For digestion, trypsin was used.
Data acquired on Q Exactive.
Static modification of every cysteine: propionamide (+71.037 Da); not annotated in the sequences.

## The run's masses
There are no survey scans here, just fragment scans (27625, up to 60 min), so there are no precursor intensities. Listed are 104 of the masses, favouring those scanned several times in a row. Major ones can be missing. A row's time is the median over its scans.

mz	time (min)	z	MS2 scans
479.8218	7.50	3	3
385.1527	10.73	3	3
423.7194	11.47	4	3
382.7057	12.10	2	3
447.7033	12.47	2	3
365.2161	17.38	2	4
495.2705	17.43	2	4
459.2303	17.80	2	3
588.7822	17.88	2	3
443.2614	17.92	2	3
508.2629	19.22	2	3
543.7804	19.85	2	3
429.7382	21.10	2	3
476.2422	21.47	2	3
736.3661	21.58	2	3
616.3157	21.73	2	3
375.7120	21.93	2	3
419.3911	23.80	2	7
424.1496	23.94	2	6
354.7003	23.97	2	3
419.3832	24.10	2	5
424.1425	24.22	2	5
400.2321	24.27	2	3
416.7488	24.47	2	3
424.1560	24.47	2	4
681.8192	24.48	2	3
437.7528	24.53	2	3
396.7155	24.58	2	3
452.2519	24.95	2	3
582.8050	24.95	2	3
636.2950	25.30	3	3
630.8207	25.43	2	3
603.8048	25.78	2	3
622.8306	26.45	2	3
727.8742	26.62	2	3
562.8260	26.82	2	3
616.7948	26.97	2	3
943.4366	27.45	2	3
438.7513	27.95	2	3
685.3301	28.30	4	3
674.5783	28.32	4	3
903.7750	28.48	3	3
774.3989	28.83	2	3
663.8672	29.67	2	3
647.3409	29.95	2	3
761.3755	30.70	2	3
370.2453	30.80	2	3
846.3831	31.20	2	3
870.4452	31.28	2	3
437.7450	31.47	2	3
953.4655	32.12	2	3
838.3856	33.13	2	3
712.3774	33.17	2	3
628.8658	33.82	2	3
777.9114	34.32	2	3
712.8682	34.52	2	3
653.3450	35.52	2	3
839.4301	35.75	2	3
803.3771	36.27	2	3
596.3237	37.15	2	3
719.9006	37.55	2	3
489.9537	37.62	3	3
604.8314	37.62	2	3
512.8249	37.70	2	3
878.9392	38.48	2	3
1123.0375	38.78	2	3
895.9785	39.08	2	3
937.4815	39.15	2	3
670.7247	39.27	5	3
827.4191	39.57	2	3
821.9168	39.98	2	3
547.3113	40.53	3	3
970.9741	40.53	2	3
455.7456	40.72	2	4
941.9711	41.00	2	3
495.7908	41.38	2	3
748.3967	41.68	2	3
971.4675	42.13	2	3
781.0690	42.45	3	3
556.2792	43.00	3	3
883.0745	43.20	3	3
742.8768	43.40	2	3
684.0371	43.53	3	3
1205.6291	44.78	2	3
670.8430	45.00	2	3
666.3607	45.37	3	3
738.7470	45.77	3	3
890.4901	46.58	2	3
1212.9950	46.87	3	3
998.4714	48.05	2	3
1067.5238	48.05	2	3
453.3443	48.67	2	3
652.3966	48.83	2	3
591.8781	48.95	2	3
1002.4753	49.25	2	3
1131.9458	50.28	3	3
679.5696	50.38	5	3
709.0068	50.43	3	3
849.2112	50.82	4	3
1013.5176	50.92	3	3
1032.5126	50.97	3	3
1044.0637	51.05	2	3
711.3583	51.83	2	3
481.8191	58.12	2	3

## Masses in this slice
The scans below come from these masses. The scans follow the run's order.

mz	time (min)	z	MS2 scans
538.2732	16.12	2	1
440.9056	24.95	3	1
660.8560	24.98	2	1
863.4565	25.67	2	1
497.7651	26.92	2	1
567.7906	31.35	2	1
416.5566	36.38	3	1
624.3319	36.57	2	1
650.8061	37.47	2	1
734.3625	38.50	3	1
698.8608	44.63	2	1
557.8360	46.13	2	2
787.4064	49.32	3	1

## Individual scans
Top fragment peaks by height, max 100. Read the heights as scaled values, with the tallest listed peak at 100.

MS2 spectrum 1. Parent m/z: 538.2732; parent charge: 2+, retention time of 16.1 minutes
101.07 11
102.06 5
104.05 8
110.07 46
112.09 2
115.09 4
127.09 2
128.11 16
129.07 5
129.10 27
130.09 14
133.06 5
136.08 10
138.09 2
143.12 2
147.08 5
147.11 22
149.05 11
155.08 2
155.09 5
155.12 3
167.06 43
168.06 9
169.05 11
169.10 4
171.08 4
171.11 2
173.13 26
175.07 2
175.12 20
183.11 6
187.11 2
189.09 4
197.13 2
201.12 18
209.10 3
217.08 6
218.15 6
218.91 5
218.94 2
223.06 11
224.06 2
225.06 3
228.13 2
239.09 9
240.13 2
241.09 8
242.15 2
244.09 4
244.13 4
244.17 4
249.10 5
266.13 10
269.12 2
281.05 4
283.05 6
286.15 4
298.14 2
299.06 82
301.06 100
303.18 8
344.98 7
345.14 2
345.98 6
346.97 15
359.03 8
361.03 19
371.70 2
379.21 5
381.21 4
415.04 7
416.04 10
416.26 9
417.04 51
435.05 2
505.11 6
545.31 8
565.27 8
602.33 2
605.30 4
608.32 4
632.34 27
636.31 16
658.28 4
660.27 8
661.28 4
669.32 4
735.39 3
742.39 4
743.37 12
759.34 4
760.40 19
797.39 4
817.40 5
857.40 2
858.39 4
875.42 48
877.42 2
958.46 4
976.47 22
Ranked matches: {"VTDQSEIQR": "99%"}
Peak annotations: 175.12: y1, 303.18: y2, 416.26: y3, 545.31: y4, 632.34: y5, 760.40: y6, 875.42: y7, 976.47: y8, 201.12: b2, 286.15: y2-NH3, 742.39: y6-H2O, 743.37: y6-NH3, 371.70: y6-H2O 2+, 857.40: y7-H2O, 858.39: y7-NH3, 958.46: y8-H2O, 183.11: b2-H2O, 298.14: b3-H2O, 173.13: a2, 345.14: internal TDQ, 101.07: imm. Q, 102.06: imm. E, 112.09: imm. R-NH3

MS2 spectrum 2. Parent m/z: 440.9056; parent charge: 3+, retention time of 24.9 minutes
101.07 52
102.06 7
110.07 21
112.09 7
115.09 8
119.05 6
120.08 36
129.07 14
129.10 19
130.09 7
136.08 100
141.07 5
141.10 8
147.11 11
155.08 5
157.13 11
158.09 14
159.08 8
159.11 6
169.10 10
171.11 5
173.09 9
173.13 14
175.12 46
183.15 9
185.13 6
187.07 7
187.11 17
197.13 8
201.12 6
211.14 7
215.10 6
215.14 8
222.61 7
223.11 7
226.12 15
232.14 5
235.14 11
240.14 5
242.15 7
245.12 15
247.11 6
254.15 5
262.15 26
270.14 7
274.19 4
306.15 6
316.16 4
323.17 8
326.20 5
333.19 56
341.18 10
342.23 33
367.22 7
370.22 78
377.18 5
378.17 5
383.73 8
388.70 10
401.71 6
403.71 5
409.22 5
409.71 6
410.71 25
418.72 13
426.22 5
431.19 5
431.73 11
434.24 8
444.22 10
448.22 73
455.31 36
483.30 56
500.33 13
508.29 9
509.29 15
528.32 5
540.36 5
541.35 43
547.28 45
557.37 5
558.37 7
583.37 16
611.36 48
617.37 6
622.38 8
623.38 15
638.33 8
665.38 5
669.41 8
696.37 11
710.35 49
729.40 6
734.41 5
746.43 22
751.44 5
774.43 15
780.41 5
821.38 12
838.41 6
Ranked matches: {"RGGVIQYVDASR": "99%"}
Peak annotations: 175.12: y1, 262.15: y2, 333.19: y3, 448.22: y4, 547.28: y5, 710.35: y6, 838.41: y7, 370.22: b4, 483.30: b5, 611.36: b6, 774.43: b7, 158.09: y1-NH3, 245.12: y2-NH3, 316.16: y3-NH3, 431.19: y4-NH3, 821.38: y7-NH3, 342.23: a4, 455.31: a5, 583.37: a6, 746.43: a7, 141.07: internal AS-H2O, 159.08: internal AS, 187.07: internal DA, 187.11: internal VD-CO, 215.10: internal VD, 242.15: internal IQ, 101.07: imm. Q, 112.09: imm. R-NH3, 136.08: imm. Y

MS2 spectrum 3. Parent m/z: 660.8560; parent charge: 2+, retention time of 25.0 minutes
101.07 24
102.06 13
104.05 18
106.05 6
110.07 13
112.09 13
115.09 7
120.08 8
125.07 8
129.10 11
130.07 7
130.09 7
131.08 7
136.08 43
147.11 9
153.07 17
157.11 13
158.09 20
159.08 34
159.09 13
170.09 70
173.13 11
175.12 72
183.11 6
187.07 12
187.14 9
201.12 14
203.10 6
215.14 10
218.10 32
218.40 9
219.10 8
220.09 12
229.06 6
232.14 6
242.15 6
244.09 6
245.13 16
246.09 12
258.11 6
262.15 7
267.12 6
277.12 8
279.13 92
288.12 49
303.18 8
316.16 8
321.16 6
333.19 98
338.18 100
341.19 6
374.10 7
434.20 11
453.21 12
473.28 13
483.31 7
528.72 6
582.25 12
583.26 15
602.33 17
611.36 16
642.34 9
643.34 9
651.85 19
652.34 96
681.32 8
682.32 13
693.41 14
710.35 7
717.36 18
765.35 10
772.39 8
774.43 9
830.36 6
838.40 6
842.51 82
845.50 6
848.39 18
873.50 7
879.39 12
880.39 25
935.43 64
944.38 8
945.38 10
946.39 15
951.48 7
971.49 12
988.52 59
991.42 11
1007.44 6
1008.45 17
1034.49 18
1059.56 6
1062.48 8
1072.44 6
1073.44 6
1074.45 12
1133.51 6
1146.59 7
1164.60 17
The same neutral mass as scan 2, at another charge and at about the same time. The peaks in common include that scan's b5, b6, b7, y1, y2, y3, y6 and y7.
Ranked matches: {"RGGVIQYVDASR": "99%"}
Peak annotations: 175.12: y1, 262.15: y2, 333.19: y3, 710.35: y6, 838.40: y7, 951.48: y8, 1164.60: y11, 483.31: b5, 611.36: b6, 774.43: b7, 873.50: b8, 988.52: b9, 1059.56: b10, 1146.59: b11, 157.11: y1-H2O, 158.09: y1-NH3, 245.13: y2-NH3, 316.16: y3-NH3, 971.49: b9-NH3, 845.50: a8, 651.85: precursor-H2O 2+, 652.34: precursor-NH3 2+, 101.07: imm. Q, 112.09: imm. R-NH3, 136.08: imm. Y
Likely interfering peptide: TGEVSMDEGIAGR/2 at m/z 661.31, with 159.08: b2, 232.14: y2, 288.12: b3, 303.18: y3, 473.28: y5, 602.33: y6, 717.36: y7, 848.39: y8, 935.43: y9, 1034.49: y10

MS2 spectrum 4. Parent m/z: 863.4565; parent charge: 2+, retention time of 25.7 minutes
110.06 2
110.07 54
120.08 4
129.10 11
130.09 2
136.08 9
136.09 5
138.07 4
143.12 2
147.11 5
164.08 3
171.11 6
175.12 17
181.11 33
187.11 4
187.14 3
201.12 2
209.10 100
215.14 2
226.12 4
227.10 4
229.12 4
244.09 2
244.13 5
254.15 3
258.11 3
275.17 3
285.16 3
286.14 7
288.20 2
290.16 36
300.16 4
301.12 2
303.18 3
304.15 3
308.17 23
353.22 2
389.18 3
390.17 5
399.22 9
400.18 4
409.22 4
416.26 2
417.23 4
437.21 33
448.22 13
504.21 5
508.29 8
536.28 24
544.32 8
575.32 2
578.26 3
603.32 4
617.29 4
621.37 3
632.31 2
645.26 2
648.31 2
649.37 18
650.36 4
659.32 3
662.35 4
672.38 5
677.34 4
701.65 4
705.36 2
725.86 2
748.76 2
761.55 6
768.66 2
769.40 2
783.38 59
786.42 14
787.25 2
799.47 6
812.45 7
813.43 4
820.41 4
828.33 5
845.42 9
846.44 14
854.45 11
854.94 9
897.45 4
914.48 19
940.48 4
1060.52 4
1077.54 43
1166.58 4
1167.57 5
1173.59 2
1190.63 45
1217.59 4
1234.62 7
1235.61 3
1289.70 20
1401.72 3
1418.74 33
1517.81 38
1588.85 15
Ranked matches: {"HAVEVLYQNQGALQR": "99%"}
Peak annotations: 175.12: y1, 303.18: y2, 416.26: y3, 544.32: y5, 672.38: y6, 786.42: y7, 914.48: y8, 1077.54: y9, 1190.63: y10, 1289.70: y11, 1418.74: y12, 1517.81: y13, 1588.85: y14, 209.10: b2, 308.17: b3, 437.21: b4, 536.28: b5, 649.37: b6, 940.48: b8, 769.40: y7-NH3, 897.45: y8-NH3, 1060.52: y9-NH3, 1173.59: y10-NH3, 1401.72: y12-NH3, 290.16: b3-H2O, 181.11: a2, 409.22: a4, 508.29: a5, 621.37: a6, 854.45: precursor-H2O 2+, 854.94: precursor-NH3 2+, 143.12: internal AV-CO, 171.11: internal AV, 201.12: internal VE-CO, 229.12: internal VE, 300.16: internal AVE, 399.22: internal AVEV, 110.07: imm. H, 136.08: imm. Y

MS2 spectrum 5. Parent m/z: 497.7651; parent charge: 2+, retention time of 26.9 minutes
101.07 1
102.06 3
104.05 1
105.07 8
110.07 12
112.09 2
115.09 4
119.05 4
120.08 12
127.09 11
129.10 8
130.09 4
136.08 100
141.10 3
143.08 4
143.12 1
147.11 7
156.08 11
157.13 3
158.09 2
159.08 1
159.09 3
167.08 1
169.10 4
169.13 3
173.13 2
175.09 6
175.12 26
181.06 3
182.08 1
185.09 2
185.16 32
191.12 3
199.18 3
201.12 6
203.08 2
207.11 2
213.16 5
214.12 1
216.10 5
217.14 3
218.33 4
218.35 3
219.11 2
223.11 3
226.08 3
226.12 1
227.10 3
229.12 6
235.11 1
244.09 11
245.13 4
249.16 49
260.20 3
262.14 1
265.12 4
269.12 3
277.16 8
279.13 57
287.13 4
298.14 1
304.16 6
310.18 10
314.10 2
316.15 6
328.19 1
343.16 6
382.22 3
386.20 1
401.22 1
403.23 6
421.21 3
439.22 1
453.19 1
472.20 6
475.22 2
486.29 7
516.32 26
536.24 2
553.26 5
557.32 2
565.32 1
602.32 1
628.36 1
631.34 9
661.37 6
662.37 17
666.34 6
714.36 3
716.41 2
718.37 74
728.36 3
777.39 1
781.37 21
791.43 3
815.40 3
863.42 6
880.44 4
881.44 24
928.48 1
Ranked matches: {"LYSDLVER": "99%"}
Peak annotations: 175.12: y1, 304.16: y2, 403.23: y3, 516.32: y4, 631.34: y5, 718.37: y6, 881.44: y7, 277.16: b2, 158.09: y1-NH3, 287.13: y2-NH3, 386.20: y3-NH3, 863.42: y7-H2O, 249.16: a2, 185.16: internal LV-CO, 201.12: internal DL-CO, 213.16: internal LV, 229.12: internal DL, 298.14: internal SDL-H2O, 316.15: internal SDL, 328.19: internal DLV, 102.06: imm. E, 112.09: imm. R-NH3, 136.08: imm. Y

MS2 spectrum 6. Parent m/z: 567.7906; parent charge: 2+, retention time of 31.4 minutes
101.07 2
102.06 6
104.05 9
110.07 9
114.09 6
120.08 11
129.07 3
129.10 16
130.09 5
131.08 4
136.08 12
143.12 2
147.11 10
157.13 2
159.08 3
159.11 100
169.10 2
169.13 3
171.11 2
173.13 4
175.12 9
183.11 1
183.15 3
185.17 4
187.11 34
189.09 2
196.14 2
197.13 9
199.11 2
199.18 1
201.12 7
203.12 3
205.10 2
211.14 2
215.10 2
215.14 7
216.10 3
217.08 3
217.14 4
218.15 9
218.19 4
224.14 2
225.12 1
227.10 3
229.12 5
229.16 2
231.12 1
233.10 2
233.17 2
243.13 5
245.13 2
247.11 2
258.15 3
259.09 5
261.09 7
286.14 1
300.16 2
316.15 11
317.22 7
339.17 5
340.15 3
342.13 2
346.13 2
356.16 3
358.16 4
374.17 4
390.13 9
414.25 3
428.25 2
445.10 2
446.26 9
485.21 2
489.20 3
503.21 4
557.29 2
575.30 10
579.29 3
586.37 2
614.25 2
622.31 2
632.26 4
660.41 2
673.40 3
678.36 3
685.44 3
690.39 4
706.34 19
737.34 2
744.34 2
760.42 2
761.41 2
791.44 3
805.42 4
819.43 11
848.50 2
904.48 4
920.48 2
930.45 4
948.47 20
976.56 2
Ranked matches: {"SVELMEEVAK": "99%"}
Peak annotations: 147.11: y1, 218.15: y2, 317.22: y3, 446.26: y4, 575.30: y5, 706.34: y6, 819.43: y7, 948.47: y8, 187.11: b2, 316.15: b3, 129.10: y1-H2O, 130.09: y1-NH3, 201.12: y2-NH3, 428.25: y4-H2O, 557.29: y5-H2O, 169.10: b2-H2O, 159.11: a2, 143.12: internal VA-CO, 171.11: internal VA, 215.14: internal EL-CO, 217.14: internal LM-CO, 225.12: internal EL-H2O, 229.12: internal VE, 233.10: internal ME-CO, 243.13: internal EL, 245.13: internal LM, 259.09: internal EE, 261.09: internal ME, 300.16: internal EVA, 340.15: internal EEV-H2O, 356.16: internal ELM-H2O, 358.16: internal EEV, 374.17: internal ELM, 390.13: internal MEE, 489.20: internal MEEV, 102.06: imm. E, 104.05: imm. M

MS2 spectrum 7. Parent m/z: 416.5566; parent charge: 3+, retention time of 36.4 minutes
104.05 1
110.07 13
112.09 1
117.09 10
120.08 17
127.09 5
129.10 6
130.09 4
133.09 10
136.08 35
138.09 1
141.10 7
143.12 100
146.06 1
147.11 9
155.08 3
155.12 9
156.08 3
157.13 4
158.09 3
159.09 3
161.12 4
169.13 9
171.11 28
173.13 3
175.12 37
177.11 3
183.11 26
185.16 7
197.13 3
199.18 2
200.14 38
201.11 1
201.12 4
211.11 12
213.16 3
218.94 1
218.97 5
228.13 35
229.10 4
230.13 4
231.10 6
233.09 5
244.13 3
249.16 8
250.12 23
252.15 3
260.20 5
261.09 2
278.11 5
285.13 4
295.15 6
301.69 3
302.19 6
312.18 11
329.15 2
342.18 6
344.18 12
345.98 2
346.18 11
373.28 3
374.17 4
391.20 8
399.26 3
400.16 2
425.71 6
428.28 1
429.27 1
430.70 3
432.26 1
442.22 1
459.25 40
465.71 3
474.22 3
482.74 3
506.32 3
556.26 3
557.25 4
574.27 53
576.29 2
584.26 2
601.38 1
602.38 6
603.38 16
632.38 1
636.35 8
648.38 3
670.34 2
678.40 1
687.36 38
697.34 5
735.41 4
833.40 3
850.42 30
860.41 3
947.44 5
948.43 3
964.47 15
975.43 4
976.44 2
Ranked matches: {"AVLNYLDFHR": "99%"}
Peak annotations: 175.12: y1, 312.18: y2, 459.25: y3, 230.13: y3 2+, 574.27: y4, 687.36: y5, 344.18: y5 2+, 850.42: y6, 425.71: y6 2+, 964.47: y7, 482.74: y7 2+, 171.11: b2, 158.09: y1-NH3, 295.15: y2-NH3, 442.22: y3-NH3, 556.26: y4-H2O, 557.25: y4-NH3, 833.40: y6-NH3, 947.44: y7-NH3, 474.22: y7-NH3 2+, 143.12: a2, 185.16: internal VL-CO, 200.14: internal LN-CO, 213.16: internal VL, 228.13: internal LN, 250.12: internal NY-CO, 278.11: internal NY, 285.13: internal FH, 391.20: internal LNY, 400.16: internal DFH, 110.07: imm. H, 112.09: imm. R-NH3, 120.08: imm. F, 136.08: imm. Y

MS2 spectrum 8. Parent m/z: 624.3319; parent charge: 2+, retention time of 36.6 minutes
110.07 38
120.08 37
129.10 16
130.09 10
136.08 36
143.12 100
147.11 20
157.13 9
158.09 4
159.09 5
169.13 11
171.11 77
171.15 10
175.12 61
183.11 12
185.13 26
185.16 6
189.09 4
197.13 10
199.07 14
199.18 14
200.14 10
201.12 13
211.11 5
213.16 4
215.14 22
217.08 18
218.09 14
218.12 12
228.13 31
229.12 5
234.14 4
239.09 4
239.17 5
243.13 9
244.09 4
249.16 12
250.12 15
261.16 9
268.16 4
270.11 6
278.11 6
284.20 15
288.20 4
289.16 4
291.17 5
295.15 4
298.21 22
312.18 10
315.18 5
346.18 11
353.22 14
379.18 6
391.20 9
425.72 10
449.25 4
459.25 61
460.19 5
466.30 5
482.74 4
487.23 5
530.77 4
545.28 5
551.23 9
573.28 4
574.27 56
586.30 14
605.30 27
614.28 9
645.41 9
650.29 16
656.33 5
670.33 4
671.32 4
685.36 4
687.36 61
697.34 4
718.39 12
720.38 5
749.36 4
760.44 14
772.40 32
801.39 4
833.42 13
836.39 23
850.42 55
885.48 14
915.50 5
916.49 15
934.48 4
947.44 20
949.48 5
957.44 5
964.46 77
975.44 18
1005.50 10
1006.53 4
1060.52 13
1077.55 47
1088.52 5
Same neutral mass as scan 7, in a different charge state and at about the same time. Shared peaks include that scan's y2, y3, y4, y5, y6, y6 2+, y7 and y7 2+.
Ranked matches: {"AVLNYLDFHR": "99%"}
Peak annotations: 175.12: y1, 312.18: y2, 459.25: y3, 574.27: y4, 687.36: y5, 850.42: y6, 425.72: y6 2+, 964.46: y7, 482.74: y7 2+, 1077.55: y8, 171.11: b2, 284.20: b3, 158.09: y1-NH3, 295.15: y2-NH3, 670.33: y5-NH3, 947.44: y7-NH3, 1060.52: y8-NH3, 530.77: y8-NH3 2+, 143.12: a2, 185.16: internal VL-CO, 200.14: internal LN-CO, 201.12: internal LD-CO, 213.16: internal VL, 228.13: internal LN, 229.12: internal LD, 250.12: internal NY-CO, 278.11: internal NY, 391.20: internal LNY, 110.07: imm. H, 120.08: imm. F, 136.08: imm. Y

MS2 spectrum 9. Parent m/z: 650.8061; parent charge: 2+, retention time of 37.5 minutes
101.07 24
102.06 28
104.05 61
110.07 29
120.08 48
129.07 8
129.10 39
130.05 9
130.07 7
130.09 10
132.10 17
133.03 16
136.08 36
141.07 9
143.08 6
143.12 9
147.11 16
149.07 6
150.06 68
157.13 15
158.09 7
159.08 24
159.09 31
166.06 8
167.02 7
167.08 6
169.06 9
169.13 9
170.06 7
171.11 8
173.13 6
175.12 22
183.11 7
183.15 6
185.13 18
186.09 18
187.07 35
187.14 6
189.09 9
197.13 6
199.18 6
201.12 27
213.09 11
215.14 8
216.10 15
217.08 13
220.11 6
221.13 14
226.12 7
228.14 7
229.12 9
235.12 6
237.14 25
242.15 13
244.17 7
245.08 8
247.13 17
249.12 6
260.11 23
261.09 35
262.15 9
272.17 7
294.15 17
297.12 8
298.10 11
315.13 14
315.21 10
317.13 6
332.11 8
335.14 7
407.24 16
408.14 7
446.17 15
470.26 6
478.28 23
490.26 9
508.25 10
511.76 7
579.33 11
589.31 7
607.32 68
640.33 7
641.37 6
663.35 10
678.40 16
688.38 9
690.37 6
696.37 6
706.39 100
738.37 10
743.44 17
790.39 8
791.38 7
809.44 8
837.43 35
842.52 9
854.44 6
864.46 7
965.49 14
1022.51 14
Ranked matches: {"VHGLAEVMQGEM": "99%"}
Peak annotations: 150.06: y1, 237.14: b2, 294.15: b3, 407.24: b4, 478.28: b5, 607.32: b6, 706.39: b7, 837.43: b8, 965.49: b9, 1022.51: b10, 511.76: b10 2+, 261.09: y2-H2O, 446.17: y4-H2O, 589.31: b6-H2O, 688.38: b7-H2O, 579.33: a6, 809.44: a8, 242.15: internal GLA, 297.12: internal QGE-H2O, 315.13: internal QGE, 317.13: internal MQG, 101.07: imm. Q, 102.06: imm. E, 104.05: imm. M, 110.07: imm. H

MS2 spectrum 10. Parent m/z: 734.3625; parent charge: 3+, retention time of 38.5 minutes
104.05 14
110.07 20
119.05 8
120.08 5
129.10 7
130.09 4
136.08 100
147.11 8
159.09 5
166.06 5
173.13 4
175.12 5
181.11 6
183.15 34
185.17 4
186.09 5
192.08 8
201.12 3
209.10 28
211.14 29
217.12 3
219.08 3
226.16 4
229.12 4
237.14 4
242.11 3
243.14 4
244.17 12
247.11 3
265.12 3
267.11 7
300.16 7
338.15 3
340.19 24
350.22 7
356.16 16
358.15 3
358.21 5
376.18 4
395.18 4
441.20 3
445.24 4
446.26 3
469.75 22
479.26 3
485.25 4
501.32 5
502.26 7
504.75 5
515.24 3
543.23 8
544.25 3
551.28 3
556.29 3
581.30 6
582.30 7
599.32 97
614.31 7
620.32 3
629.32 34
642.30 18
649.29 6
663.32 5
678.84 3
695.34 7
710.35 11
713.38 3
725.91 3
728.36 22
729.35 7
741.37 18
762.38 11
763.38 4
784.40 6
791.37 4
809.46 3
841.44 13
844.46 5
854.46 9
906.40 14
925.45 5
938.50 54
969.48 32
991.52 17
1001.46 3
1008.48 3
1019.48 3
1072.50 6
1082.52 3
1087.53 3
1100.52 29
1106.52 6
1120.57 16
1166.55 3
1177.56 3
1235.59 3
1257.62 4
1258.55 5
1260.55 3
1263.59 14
Ranked matches: {"GQYGHVVIDMYPLEPGSNPK": "99%"}
Peak annotations: 147.11: y1, 244.17: y2, 358.21: y3, 445.24: y4, 502.26: y5, 599.32: y6, 300.16: y6 2+, 728.36: y7, 841.44: y8, 938.50: y9, 469.75: y9 2+, 551.28: y10 2+, 186.09: b2, 543.23: b5, 642.30: b6, 741.37: b7, 854.46: b8, 969.48: b9, 1100.52: b10, 1263.59: b11, 129.10: y1-H2O, 130.09: y1-NH3, 226.16: y2-H2O, 581.30: y6-H2O, 582.30: y6-NH3, 710.35: y7-H2O, 1082.52: b10-H2O, 1019.48: b19-NH3 2+, 515.24: a5, 614.31: a6, 1235.59: a11, 183.15: internal PL-CO, 201.12: internal ID-CO, 211.14: internal PL, 229.12: internal ID, 237.14: internal HV, 242.11: internal PGS, 243.14: internal LE, 340.19: internal PLE, 356.16: internal PGSN, 358.15: internal YGH, 104.05: imm. M, 110.07: imm. H, 136.08: imm. Y

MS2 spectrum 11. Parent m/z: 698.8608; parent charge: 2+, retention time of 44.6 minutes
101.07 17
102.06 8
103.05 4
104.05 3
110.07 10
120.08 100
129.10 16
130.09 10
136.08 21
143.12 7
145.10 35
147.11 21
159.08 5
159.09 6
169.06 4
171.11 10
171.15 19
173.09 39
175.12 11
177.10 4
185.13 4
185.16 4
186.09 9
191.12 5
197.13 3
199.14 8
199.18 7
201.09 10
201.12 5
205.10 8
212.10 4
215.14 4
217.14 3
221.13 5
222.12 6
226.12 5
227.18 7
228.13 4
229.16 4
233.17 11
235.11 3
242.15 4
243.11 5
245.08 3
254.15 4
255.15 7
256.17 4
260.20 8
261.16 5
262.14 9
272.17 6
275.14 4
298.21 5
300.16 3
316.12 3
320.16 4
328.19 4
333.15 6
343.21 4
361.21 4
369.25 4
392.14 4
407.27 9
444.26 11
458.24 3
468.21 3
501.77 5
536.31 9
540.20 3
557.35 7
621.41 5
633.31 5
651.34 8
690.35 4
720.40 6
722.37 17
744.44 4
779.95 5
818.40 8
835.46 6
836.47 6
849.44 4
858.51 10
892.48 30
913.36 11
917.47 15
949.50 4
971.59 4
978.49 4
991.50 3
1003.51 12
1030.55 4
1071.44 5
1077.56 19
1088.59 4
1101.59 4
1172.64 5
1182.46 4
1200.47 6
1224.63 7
Ranked matches: {"TAFGQGLADEFIK": "99%"}
Peak annotations: 147.11: y1, 260.20: y2, 407.27: y3, 536.31: y4, 651.34: y5, 722.37: y6, 835.46: y7, 892.48: y8, 1077.56: y10, 1224.63: y11, 173.09: b2, 320.16: b3, 129.10: y1-H2O, 130.09: y1-NH3, 1003.51: y9-NH3, 501.77: y9-H2O 2+, 145.10: a2, 690.35: precursor-NH3 2+, 143.12: internal GL-CO, 171.11: internal GL, 177.10: internal FG-CO, 185.13: internal LA, 186.09: internal GQ, 205.10: internal FG, 233.17: internal FI-CO, 242.15: internal GLA, 243.11: internal GQG, 245.08: internal DE, 261.16: internal FI, 300.16: internal LAD, 316.12: internal ADE, 333.15: internal FGQ, 392.14: internal DEF, 101.07: imm. Q, 102.06: imm. E, 120.08: imm. F

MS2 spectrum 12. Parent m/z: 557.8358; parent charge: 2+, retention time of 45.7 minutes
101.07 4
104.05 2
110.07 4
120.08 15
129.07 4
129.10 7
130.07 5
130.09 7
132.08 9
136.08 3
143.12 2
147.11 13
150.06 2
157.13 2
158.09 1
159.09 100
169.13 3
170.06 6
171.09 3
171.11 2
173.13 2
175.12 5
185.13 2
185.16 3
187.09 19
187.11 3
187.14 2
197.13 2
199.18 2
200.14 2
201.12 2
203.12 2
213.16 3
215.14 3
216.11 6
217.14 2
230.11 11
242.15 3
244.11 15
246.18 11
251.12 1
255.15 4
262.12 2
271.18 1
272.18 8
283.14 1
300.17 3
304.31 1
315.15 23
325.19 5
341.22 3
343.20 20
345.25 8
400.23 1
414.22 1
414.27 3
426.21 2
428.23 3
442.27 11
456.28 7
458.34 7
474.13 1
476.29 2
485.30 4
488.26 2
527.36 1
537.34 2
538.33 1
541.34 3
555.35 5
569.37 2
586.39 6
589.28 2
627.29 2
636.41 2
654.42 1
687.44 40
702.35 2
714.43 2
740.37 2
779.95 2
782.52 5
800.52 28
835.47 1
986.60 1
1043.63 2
Ranked matches: {"AGWLTQLVVK": "99%"}
Peak annotations: 147.11: y1, 246.18: y2, 345.25: y3, 458.34: y4, 586.39: y5, 687.44: y6, 800.52: y7, 986.60: y8, 1043.63: y9, 129.07: b2, 315.15: b3, 428.23: b4, 129.10: y1-H2O, 130.09: y1-NH3, 569.37: y5-NH3, 782.52: y7-H2O, 485.30: y8-NH3 2+, 101.07: a2, 400.23: a4, 185.16: internal LV-CO, 187.14: internal LT-CO, 197.13: internal LT-H2O, 213.16: internal LV, 215.14: internal LT, 216.11: internal GW-CO, 230.11: internal TQ, 242.15: internal QL, 244.11: internal GW, 272.18: internal WL-CO, 300.17: internal WL, 325.19: internal LTQ-H2O, 341.22: internal QLV, 343.20: internal LTQ, 442.27: internal TQLV, 456.28: internal LTQL, 159.09: imm. W

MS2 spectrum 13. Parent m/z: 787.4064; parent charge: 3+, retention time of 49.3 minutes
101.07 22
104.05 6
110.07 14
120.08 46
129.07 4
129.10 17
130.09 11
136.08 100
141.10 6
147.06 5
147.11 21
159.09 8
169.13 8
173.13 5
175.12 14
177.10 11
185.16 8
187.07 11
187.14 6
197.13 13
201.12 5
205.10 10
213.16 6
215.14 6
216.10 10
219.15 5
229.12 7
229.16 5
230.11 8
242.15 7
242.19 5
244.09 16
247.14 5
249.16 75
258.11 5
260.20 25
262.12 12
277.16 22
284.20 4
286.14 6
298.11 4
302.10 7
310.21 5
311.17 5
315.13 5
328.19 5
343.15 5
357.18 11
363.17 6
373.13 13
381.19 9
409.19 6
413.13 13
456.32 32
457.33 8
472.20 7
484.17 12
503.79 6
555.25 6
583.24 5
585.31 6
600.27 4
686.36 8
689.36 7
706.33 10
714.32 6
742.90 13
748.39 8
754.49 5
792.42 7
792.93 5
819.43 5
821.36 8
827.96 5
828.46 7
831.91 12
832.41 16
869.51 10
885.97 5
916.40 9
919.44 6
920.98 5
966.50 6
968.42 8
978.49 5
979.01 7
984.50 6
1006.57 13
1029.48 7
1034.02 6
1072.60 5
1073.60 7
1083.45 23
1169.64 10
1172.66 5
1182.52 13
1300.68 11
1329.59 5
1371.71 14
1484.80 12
Ranked matches: {"YLQDADAVLAMYHDQGLPVLK": "99%"}
Peak annotations: 147.11: y1, 260.20: y2, 456.32: y4, 754.49: y7, 869.51: y8, 1006.57: y9, 503.79: y9 2+, 1169.64: y10, 1300.68: y11, 1371.71: y12, 686.36: y12 2+, 1484.80: y13, 742.90: y13 2+, 827.96: y15 2+, 920.98: y17 2+, 978.49: y18 2+, 277.16: b2, 129.10: y1-H2O, 130.09: y1-NH3, 242.19: y2-H2O, 1034.02: y19-NH3 2+, 249.16: a2, 169.13: internal PV-CO, 185.16: internal VL-CO, 187.07: internal DA, 197.13: internal PV, 213.16: internal VL, 242.15: internal LQ, 258.11: internal ADA, 284.20: internal AVL, 286.14: internal DAV, 302.10: internal DAD, 310.21: internal LPV, 315.13: internal QDA, 357.18: internal LQD, 373.13: internal DADA, 101.07: imm. Q, 104.05: imm. M, 110.07: imm. H, 136.08: imm. Y, 828.46: y15 2+ iso1
Likely interfering peptide: AGDNTIVFTNFVDFDSSYGHR/3 at m/z 788.03, with 129.07: b2, 175.12: y1, 244.09: b3, 706.33: y6, 821.36: y7, 968.42: y8, 1083.45: y9, 1182.52: y10, 1329.59: y11

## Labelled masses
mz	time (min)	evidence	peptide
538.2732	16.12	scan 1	VTDQSEIQR
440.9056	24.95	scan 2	RGGVIQYVDASR
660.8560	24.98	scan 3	RGGVIQYVDASR
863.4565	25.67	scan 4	HAVEVLYQNQGALQR
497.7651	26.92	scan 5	LYSDLVER
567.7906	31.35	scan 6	SVELMEEVAK
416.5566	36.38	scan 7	AVLNYLDFHR
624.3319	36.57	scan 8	AVLNYLDFHR
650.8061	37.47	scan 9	VHGLAEVMQGEM
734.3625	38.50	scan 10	GQYGHVVIDMYPLEPGSNPK
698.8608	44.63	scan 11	TAFGQGLADEFIK
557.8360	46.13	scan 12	AGWLTQLVVK
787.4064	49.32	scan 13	YLQDADAVLAMYHDQGLPVLK